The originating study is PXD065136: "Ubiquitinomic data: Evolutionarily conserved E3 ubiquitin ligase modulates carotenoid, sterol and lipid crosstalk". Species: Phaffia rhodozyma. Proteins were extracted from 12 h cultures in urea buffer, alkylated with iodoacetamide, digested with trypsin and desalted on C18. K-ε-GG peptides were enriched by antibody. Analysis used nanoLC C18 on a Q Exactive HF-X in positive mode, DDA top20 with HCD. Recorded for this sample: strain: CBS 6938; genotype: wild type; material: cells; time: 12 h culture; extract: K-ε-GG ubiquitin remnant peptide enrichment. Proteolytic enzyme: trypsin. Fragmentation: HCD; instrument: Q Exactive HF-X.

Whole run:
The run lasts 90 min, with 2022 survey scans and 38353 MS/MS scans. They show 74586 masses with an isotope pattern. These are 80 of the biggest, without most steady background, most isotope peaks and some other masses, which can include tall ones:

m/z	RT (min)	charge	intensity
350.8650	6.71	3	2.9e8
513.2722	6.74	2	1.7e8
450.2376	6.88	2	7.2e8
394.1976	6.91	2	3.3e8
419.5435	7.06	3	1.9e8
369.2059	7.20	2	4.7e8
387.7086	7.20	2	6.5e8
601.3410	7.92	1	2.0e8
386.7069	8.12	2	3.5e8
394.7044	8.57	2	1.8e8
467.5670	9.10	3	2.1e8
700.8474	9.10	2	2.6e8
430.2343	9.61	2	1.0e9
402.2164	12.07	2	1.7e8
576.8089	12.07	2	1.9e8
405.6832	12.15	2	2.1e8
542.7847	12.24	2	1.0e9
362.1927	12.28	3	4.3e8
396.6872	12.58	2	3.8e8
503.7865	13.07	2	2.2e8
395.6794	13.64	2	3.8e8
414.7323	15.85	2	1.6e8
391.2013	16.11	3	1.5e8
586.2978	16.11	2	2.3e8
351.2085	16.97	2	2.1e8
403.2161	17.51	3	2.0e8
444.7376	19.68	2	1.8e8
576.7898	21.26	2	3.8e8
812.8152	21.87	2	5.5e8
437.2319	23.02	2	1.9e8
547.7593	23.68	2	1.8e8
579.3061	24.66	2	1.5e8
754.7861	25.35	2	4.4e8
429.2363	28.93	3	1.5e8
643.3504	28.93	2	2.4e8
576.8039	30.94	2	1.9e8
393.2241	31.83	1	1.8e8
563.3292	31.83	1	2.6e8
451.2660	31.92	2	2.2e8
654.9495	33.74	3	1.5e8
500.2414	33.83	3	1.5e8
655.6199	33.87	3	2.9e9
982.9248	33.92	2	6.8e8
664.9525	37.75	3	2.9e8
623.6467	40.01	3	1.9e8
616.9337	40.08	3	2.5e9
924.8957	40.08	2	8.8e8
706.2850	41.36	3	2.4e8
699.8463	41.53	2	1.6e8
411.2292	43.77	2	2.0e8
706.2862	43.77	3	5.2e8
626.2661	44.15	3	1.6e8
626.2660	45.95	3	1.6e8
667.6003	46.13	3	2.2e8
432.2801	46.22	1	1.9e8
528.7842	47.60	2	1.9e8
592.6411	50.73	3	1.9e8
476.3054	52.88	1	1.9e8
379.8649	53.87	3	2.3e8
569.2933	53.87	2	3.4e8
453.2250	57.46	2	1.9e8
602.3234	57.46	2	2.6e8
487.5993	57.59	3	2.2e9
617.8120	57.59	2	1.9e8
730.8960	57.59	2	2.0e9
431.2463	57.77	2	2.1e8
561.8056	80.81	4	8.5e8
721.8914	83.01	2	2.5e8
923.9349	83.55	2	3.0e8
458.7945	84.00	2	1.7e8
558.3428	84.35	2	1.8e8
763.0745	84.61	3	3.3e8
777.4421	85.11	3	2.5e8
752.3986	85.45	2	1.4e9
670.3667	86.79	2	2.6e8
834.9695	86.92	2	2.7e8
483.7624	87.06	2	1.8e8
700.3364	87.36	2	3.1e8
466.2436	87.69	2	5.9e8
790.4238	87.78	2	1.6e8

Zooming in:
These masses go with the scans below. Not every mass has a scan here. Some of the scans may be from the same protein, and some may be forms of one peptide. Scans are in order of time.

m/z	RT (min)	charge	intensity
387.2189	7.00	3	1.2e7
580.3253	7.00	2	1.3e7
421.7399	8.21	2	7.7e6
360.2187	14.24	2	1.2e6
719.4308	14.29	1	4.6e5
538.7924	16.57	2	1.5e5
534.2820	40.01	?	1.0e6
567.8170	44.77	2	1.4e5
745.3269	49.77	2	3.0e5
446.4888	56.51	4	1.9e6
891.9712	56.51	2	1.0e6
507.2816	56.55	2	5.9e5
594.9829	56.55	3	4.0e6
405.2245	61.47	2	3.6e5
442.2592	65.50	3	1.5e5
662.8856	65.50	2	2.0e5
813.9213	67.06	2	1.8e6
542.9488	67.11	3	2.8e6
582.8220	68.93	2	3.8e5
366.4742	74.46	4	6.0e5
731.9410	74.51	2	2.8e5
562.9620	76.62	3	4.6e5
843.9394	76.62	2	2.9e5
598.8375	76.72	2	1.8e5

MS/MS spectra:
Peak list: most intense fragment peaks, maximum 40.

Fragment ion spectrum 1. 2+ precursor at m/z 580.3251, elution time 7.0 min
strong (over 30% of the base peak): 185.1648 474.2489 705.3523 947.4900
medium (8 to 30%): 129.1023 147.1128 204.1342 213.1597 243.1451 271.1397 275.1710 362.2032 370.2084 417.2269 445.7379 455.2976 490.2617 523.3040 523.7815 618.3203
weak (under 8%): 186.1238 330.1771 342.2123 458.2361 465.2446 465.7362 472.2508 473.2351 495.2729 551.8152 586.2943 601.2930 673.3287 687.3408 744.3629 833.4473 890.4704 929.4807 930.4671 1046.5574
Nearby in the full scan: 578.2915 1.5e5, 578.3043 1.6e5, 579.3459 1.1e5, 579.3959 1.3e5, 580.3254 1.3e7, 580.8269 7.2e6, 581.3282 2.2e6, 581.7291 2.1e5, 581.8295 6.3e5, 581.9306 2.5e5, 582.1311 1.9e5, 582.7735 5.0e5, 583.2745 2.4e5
Hits:
* LVK(+114.04)SQQSAGK - 99%
Fragment assignments:
147.1128 y(1)
204.1342 y(2)
275.1710 y(3)
362.2032 y(4)
490.2617 y(5)
618.3203 y(6)
705.3523 y(7)
947.4900 y(8)
474.2489 y(8)^2
1046.5574 y(9)
523.7815 y(9)^2
213.1597 b(2)
455.2976 b(3)
129.1023 y(1)-H2O
186.1238 y(2)-H2O
472.2508 y(5)-H2O
473.2351 y(5)-NH3
601.2930 y(6)-NH3
687.3408 y(7)-H2O
929.4807 y(8)-H2O
930.4671 y(8)-NH3
465.2446 y(8)-H2O^2
465.7362 y(8)-NH3^2
185.1648 a(2)
330.1771 internal-K(+114.04)S
342.2123 internal-VK(+114.04)
458.2361 internal-K(+114.04)SQ
586.2943 internal-K(+114.04)SQQ

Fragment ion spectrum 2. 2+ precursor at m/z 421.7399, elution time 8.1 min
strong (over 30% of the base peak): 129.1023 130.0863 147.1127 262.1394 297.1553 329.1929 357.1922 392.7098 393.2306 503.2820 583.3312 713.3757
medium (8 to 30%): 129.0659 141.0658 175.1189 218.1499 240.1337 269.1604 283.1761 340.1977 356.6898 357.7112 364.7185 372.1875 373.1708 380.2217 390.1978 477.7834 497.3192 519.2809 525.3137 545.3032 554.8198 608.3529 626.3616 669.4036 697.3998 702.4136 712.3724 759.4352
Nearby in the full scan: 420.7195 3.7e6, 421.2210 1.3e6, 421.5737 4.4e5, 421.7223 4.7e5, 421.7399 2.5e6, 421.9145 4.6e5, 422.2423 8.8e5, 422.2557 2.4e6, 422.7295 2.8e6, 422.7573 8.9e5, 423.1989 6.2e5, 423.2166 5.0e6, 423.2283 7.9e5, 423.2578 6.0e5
Hits: no peptide assigned

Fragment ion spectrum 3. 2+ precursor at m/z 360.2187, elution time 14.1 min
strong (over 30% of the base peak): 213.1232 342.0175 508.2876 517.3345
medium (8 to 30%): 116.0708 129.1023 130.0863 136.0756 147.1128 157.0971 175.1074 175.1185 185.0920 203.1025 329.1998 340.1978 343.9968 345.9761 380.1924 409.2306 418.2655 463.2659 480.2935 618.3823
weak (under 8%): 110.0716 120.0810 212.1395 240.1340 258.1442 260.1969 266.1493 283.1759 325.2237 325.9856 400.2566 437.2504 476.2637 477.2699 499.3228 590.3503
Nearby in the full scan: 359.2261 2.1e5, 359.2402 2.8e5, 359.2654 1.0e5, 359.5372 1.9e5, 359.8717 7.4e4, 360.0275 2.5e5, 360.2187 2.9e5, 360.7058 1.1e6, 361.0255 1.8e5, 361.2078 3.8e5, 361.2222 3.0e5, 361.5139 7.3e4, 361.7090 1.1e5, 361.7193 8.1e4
Hits:
* TTVGTIK - 99%
Fragment assignments:
147.1128 y(1)
260.1969 y(2)
418.2655 y(4)
517.3345 y(5)
618.3823 y(6)
203.1025 b(2)
129.1023 y(1)-H2O
130.0863 y(1)-NH3
400.2566 y(4)-H2O
499.3228 y(5)-H2O
185.0920 b(2)-H2O
175.1074 a(2)
240.1340 internal-TVG-H2O
258.1442 internal-TVG

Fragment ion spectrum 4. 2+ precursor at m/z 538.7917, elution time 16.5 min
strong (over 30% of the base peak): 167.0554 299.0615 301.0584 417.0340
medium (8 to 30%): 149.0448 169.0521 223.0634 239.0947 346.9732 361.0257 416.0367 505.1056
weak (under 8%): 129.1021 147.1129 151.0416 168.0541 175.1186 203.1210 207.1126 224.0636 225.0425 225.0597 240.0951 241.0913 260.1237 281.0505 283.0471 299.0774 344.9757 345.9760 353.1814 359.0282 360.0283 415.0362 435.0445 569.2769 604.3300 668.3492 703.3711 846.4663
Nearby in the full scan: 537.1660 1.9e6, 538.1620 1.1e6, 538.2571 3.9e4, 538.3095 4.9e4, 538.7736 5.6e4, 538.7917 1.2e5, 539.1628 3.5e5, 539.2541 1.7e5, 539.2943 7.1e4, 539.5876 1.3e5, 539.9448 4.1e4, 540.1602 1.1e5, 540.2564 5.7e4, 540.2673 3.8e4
Hits:
* MVK(+114.04)AGTLDK - 60%
* something unlisted - 40%
Fragment assignments:
147.1129 y(1)
604.3300 y(6)
846.4663 y(7)
129.1021 y(1)-H2O
203.1210 a(2)

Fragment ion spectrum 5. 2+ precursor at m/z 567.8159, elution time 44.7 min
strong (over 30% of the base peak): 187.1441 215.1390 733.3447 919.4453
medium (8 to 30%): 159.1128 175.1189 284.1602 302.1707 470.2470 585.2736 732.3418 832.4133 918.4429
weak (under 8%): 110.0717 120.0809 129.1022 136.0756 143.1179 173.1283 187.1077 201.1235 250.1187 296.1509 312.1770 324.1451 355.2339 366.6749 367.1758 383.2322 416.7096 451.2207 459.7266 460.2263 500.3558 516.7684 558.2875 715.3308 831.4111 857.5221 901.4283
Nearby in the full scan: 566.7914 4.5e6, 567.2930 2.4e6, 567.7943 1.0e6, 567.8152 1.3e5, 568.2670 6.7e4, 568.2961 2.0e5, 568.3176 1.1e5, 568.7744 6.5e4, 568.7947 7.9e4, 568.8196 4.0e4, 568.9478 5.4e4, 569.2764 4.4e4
Hits:
* NYDK(+114.04)LLVR - 30%
* something unlisted - 70%
Fragment assignments:
175.1189 y(1)
500.3558 y(4)
857.5221 y(6)
250.1187 a(2)
136.0756 immonium Y
Further peaks fit a co-eluting peptide: TLSVFDSAHR (2+), giving b(2) 215.1390, b(3) 302.1707, y(2) 312.1770, y(4) 470.2470, y(5) 585.2736, y(6) 732.3418, y(7) 831.4111, y(8) 918.4429

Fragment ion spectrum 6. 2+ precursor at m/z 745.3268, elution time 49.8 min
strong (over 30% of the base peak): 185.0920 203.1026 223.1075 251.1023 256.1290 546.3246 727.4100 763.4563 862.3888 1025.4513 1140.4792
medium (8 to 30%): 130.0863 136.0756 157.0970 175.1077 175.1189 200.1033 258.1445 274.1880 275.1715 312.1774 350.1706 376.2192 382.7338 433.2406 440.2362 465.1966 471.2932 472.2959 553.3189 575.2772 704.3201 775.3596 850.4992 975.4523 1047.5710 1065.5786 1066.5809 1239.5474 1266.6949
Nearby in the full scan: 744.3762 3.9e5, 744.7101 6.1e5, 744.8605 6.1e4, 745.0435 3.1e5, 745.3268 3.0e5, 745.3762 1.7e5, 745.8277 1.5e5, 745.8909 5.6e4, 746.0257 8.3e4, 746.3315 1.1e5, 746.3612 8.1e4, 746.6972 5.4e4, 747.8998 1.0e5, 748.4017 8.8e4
Hits:
* SYVDYSAEGDEVR - 99%
Fragment assignments:
175.1189 y(1)
274.1880 y(2)
575.2772 y(5)
704.3201 y(6)
775.3596 y(7)
862.3888 y(8)
1025.4513 y(9)
1140.4792 y(10)
1239.5474 y(11)
251.1023 b(2)
350.1706 b(3)
465.1966 b(4)
223.1075 a(2)
136.0756 immonium Y
Further peaks fit a co-eluting peptide: TTASTAGM(+15.99)QTTVNTSPLLQHR (3+), giving b(2) 203.1026, y(2) 312.1774, y(3) 440.2362, y(4) 553.3189, y(6) 763.4563, y(9) 1065.5786

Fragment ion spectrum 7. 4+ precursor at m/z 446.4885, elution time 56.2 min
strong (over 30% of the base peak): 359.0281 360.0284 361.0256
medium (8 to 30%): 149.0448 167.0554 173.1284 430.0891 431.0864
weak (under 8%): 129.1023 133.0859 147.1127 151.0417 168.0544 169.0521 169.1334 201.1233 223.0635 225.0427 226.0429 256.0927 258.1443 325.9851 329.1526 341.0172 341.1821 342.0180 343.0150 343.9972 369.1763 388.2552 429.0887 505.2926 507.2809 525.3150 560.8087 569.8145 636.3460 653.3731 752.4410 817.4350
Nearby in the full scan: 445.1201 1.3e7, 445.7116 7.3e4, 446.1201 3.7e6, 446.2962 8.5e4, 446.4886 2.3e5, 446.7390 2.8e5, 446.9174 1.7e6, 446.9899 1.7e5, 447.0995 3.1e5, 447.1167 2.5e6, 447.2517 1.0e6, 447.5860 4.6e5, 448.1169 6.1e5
Hits:
* SSHFTPIPVGC(+57.02)SPLKR - 60%
* something unlisted - 40%
Fragment assignments:
817.4350 y(7)
507.2809 y(9)^2
329.1526 b(6)^2

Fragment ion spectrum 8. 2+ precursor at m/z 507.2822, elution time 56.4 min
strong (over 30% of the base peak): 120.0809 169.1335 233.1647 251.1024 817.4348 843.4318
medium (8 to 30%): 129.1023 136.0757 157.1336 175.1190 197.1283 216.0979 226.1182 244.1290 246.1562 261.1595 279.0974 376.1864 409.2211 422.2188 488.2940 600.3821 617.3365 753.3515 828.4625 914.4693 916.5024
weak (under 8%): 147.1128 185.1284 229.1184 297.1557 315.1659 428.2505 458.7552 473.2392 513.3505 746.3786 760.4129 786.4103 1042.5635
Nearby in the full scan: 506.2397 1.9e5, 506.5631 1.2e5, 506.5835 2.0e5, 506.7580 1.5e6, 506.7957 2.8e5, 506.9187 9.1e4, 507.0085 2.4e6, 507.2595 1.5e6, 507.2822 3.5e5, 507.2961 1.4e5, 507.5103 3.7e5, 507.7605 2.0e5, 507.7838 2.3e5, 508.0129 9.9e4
Hits:
* PVGC(+57.02)SPLKR - 99%
Fragment assignments:
175.1190 y(1)
513.3505 y(4)
600.3821 y(5)
760.4129 y(6)
817.4348 y(7)
409.2211 y(7)^2
916.5024 y(8)
458.7552 y(8)^2
197.1283 b(2)
169.1335 a(2)

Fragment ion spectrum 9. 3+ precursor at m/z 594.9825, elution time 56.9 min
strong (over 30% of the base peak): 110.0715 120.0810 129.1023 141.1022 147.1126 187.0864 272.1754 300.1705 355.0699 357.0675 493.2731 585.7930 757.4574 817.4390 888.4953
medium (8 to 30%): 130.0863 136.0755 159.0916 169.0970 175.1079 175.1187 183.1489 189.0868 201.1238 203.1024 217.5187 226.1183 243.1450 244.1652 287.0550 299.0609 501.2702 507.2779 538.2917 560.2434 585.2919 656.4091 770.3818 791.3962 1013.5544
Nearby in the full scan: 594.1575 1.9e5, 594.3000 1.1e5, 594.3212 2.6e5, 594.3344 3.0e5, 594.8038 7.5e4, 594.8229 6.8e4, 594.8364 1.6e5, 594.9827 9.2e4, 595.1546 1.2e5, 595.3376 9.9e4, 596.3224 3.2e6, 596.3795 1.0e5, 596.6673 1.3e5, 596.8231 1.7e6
Hits:
* SSHFTPIPVGC(+57.02)SPLKR - 90%
Fragment assignments:
175.1187 y(1)
817.4390 y(7)
1013.5544 y(9)
507.2779 y(9)^2
560.2434 b(5)
770.3818 b(7)
110.0715 immonium H
120.0810 immonium F

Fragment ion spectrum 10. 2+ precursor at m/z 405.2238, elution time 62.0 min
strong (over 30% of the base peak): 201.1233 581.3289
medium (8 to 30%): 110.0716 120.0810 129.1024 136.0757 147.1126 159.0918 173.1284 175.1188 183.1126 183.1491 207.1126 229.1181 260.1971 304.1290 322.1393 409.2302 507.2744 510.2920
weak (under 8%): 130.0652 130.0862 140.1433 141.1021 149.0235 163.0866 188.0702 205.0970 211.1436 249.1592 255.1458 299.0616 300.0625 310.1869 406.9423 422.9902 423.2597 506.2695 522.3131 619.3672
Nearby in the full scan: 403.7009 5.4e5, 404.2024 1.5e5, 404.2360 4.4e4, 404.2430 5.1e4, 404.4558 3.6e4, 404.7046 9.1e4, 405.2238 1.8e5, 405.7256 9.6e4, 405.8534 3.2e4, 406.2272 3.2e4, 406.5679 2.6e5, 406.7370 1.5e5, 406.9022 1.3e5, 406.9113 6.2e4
Hits:
* DLASYIK - 70%
* DIASYLK - 25%
Fragment assignments (first sequence):
147.1126 y(1)
260.1971 y(2)
423.2597 y(3)
510.2920 y(4)
581.3289 y(5)
229.1181 b(2)
129.1024 y(1)-H2O
130.0862 y(1)-NH3
201.1233 a(2)
304.1290 internal-ASY-H2O
322.1393 internal-ASY
136.0757 immonium Y

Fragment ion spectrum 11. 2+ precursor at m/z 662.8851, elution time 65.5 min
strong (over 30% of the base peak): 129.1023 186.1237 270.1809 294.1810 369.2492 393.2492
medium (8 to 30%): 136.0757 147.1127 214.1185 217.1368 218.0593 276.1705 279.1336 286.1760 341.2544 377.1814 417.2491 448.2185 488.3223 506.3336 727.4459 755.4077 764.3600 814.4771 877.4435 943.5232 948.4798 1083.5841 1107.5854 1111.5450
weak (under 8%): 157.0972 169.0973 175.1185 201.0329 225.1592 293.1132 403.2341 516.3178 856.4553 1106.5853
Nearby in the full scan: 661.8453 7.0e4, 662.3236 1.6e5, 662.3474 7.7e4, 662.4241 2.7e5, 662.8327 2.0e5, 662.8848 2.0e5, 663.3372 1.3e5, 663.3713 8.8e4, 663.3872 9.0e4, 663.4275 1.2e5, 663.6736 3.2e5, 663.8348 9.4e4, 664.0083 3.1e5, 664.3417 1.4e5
Hits:
* KIAGVTPPIWDK - 90%
Fragment assignments:
147.1127 y(1)
448.2185 y(3)
755.4077 y(6)
856.4553 y(7)
1083.5841 y(10)
129.1023 y(1)-H2O
225.1592 b(2)-NH3
Further peaks fit a co-eluting peptide: GC(+57.02)YESPAASILR (2+), giving y(1) 175.1185, b(2) 218.0593, y(4) 488.3223, y(7) 727.4459, y(8) 814.4771, y(9) 943.5232, y(10) 1106.5853

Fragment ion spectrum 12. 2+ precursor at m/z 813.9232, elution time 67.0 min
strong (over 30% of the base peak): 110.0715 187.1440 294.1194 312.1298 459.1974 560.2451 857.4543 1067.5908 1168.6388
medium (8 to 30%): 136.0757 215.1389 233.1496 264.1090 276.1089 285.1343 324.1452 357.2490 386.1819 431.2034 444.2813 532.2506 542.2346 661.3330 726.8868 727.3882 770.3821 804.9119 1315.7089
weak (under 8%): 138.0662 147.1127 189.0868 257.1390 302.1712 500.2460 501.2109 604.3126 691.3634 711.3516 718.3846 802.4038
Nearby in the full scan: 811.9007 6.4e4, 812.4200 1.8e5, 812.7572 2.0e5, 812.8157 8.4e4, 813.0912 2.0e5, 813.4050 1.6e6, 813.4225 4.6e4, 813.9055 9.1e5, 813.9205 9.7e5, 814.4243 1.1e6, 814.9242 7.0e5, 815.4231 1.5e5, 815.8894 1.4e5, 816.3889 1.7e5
Against scan 9, the neutral mass is about 156.09 Da lighter. The peaks in common include scan 9's b(5) and b(7). Moved by the same mass: that scan's y(7) to 661.3330 (y(6) here), y(9) to 857.4543 (y(8) here).
Hits:
* SSHFTPIPVGC(+57.02)SPLK - 99%
Fragment assignments:
147.1127 y(1)
357.2490 y(3)
444.2813 y(4)
604.3126 y(5)
661.3330 y(6)
857.4543 y(8)
1067.5908 y(10)
1168.6388 y(11)
1315.7089 y(12)
726.8868 y(13)^2
312.1298 b(3)
459.1974 b(4)
560.2451 b(5)
770.3821 b(7)
294.1194 b(3)-H2O
542.2346 b(5)-H2O
431.2034 a(4)
532.2506 a(5)
804.9119 precursor-H2O^2
257.1390 internal-HF-CO
285.1343 internal-HF
386.1819 internal-HFT
501.2109 internal-PVGC(+57.02)S
110.0715 immonium H
727.3882 y(13)^2 13C

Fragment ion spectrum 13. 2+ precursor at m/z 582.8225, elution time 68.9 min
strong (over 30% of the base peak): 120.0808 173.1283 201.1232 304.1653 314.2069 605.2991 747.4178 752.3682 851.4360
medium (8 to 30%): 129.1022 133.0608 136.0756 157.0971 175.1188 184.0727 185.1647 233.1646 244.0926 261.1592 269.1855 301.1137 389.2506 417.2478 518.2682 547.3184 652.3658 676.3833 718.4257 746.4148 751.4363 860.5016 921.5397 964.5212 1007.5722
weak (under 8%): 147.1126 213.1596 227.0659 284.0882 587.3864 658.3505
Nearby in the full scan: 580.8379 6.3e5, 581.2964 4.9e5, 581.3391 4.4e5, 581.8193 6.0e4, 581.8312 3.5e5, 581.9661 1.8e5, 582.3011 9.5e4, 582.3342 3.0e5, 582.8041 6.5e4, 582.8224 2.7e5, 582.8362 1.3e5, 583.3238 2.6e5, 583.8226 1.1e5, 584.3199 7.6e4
Hits:
* SLLVFSGGQTR - 99%
Fragment assignments:
175.1188 y(1)
518.2682 y(5)
605.2991 y(6)
752.3682 y(7)
851.4360 y(8)
964.5212 y(9)
201.1232 b(2)
314.2069 b(3)
173.1283 a(2)
185.1647 internal-LV-CO
213.1596 internal-LV
120.0808 immonium F

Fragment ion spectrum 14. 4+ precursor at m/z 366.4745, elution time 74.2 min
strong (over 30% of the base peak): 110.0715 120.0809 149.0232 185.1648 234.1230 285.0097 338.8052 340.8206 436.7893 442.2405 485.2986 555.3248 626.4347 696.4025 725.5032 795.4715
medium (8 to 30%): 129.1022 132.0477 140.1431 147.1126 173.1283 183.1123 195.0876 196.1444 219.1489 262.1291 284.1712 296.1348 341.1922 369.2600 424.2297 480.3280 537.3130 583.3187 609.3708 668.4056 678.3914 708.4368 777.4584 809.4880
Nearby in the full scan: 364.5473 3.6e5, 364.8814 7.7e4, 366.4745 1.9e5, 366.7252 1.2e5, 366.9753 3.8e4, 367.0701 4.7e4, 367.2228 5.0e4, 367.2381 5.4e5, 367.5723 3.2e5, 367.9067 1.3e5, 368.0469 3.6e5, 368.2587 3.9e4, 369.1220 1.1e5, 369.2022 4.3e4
Hits:
* VIRPLESLLTGHK - 99%
Fragment assignments:
147.1126 y(1)
284.1712 y(2)
341.1922 y(3)
442.2405 y(4)
555.3248 y(5)
668.4056 y(6)
369.2600 b(3)
708.4368 b(6)
795.4715 b(7)
129.1022 y(1)-H2O
424.2297 y(4)-H2O
537.3130 y(5)-H2O
777.4584 b(7)-H2O
185.1648 a(2)
296.1348 internal-TGH
480.3280 internal-IRPL
110.0715 immonium H

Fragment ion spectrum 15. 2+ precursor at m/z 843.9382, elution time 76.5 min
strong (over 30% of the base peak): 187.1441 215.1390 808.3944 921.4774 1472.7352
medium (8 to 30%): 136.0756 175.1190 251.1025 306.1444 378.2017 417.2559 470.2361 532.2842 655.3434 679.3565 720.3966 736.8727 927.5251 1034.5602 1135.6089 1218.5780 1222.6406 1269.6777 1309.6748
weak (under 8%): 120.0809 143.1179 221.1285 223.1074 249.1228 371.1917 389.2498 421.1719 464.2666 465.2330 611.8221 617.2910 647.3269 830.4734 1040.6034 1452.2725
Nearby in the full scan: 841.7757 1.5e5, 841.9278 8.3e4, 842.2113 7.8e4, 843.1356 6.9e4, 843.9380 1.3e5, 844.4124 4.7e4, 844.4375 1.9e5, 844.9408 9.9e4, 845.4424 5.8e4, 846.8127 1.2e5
Hits:
* TIYSSTLIEFDNKR - 99%
Fragment assignments:
175.1190 y(1)
417.2559 y(3)
532.2842 y(4)
679.3565 y(5)
808.3944 y(6)
921.4774 y(7)
1034.5602 y(8)
1135.6089 y(9)
1222.6406 y(10)
611.8221 y(10)^2
1309.6748 y(11)
655.3434 y(11)^2
1472.7352 y(12)
736.8727 y(12)^2
215.1390 b(2)
378.2017 b(3)
465.2330 b(4)
187.1441 a(2)
223.1074 internal-YS-CO
251.1025 internal-YS
120.0809 immonium F
136.0756 immonium Y

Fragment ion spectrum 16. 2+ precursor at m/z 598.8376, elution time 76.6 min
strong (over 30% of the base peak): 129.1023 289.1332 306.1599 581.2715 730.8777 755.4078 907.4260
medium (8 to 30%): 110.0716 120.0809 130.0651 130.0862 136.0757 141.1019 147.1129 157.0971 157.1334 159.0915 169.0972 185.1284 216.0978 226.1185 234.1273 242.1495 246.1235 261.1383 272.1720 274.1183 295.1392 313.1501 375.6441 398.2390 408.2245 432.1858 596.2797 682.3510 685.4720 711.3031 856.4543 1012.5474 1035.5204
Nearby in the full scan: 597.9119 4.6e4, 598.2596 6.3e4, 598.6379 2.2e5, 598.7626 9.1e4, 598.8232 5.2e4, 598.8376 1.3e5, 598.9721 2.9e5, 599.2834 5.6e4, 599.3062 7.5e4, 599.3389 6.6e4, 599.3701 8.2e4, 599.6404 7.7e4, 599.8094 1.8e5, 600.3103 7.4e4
Relative to scan 11, the neutral mass is about 128.10 Da lighter. Recurring here: that scan's y(1), y(6) and y(7).
Hits:
* IAGVTPPIWDK - 99%
Fragment assignments:
147.1129 y(1)
755.4078 y(6)
856.4543 y(7)
1012.5474 y(9)
185.1284 b(2)
242.1495 b(3)
129.1023 y(1)-H2O
130.0862 y(1)-NH3
157.1334 a(2)
159.0915 immonium W
Further peaks fit a co-eluting peptide: WFPAGSLKPVDYNSGR (3+), giving y(5) 596.2797, y(6) 711.3031, y(8) 907.4260, y(9) 1035.5204

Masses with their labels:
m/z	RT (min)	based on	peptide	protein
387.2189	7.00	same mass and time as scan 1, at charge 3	LVK(+114.04)SQQSAGK	H/ACA ribonucleoprotein complex subunit CBF5 (A0A0F7SG67)
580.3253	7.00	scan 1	LVK(+114.04)SQQSAGK	H/ACA ribonucleoprotein complex subunit CBF5 (A0A0F7SG67)
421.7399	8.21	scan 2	unlabelled	-
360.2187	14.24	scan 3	TTVGTIK	H/ACA ribonucleoprotein complex subunit CBF5 (A0A0F7SG67)
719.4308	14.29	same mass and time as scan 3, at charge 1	TTVGTIK	H/ACA ribonucleoprotein complex subunit CBF5 (A0A0F7SG67)
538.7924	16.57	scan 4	MVK(+114.04)AGTLDK (uncertain)	H/ACA ribonucleoprotein complex subunit CBF5 (A0A0F7SG67), if the peptide is right
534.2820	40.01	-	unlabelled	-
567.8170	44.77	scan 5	NYDK(+114.04)LLVR (only a guess)	H/ACA ribonucleoprotein complex subunit CBF5 (A0A0F7SG67), if the peptide is right
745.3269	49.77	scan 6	SYVDYSAEGDEVR	H/ACA ribonucleoprotein complex subunit CBF5 (A0A0F7SG67)
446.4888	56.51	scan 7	SSHFTPIPVGC(+57.02)SPLKR (uncertain)	H/ACA ribonucleoprotein complex subunit CBF5 (A0A0F7SG67), if the peptide is right
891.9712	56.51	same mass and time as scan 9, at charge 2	SSHFTPIPVGC(+57.02)SPLKR	H/ACA ribonucleoprotein complex subunit CBF5 (A0A0F7SG67)
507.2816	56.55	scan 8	PVGC(+57.02)SPLKR	H/ACA ribonucleoprotein complex subunit CBF5 (A0A0F7SG67)
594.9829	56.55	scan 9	SSHFTPIPVGC(+57.02)SPLKR	H/ACA ribonucleoprotein complex subunit CBF5 (A0A0F7SG67)
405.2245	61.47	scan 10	DLASYIK (I or L uncertain)	H/ACA ribonucleoprotein complex subunit CBF5 (A0A0F7SG67)
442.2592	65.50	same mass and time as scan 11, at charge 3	KIAGVTPPIWDK	H/ACA ribonucleoprotein complex subunit CBF5 (A0A0F7SG67)
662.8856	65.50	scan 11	KIAGVTPPIWDK	H/ACA ribonucleoprotein complex subunit CBF5 (A0A0F7SG67)
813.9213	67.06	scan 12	SSHFTPIPVGC(+57.02)SPLK	H/ACA ribonucleoprotein complex subunit CBF5 (A0A0F7SG67)
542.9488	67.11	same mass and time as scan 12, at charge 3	SSHFTPIPVGC(+57.02)SPLK	H/ACA ribonucleoprotein complex subunit CBF5 (A0A0F7SG67)
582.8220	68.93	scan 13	SLLVFSGGQTR	Uncharacterized conserved protein (A0A0F7SIJ1)
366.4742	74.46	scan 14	VIRPLESLLTGHK	H/ACA ribonucleoprotein complex subunit CBF5 (A0A0F7SG67)
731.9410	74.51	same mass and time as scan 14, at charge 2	VIRPLESLLTGHK	H/ACA ribonucleoprotein complex subunit CBF5 (A0A0F7SG67)
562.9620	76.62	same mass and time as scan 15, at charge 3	TIYSSTLIEFDNKR	H/ACA ribonucleoprotein complex subunit CBF5 (A0A0F7SG67)
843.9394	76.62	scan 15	TIYSSTLIEFDNKR	H/ACA ribonucleoprotein complex subunit CBF5 (A0A0F7SG67)
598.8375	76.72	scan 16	IAGVTPPIWDK	H/ACA ribonucleoprotein complex subunit CBF5 (A0A0F7SG67)

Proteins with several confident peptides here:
- Scans 1, 3, 6, 8, 9, 10, 11, 12, 14, 15 and 16: 11 peptides of H/ACA ribonucleoprotein complex subunit CBF5 (A0A0F7SG67, Phaffia rhodozyma). These scans cover residues 2-8, 49-71, 125-134, 181-194, 268-280 and 387-411 of its 478 residues. Scans 4, 5 and 7 may belong here too.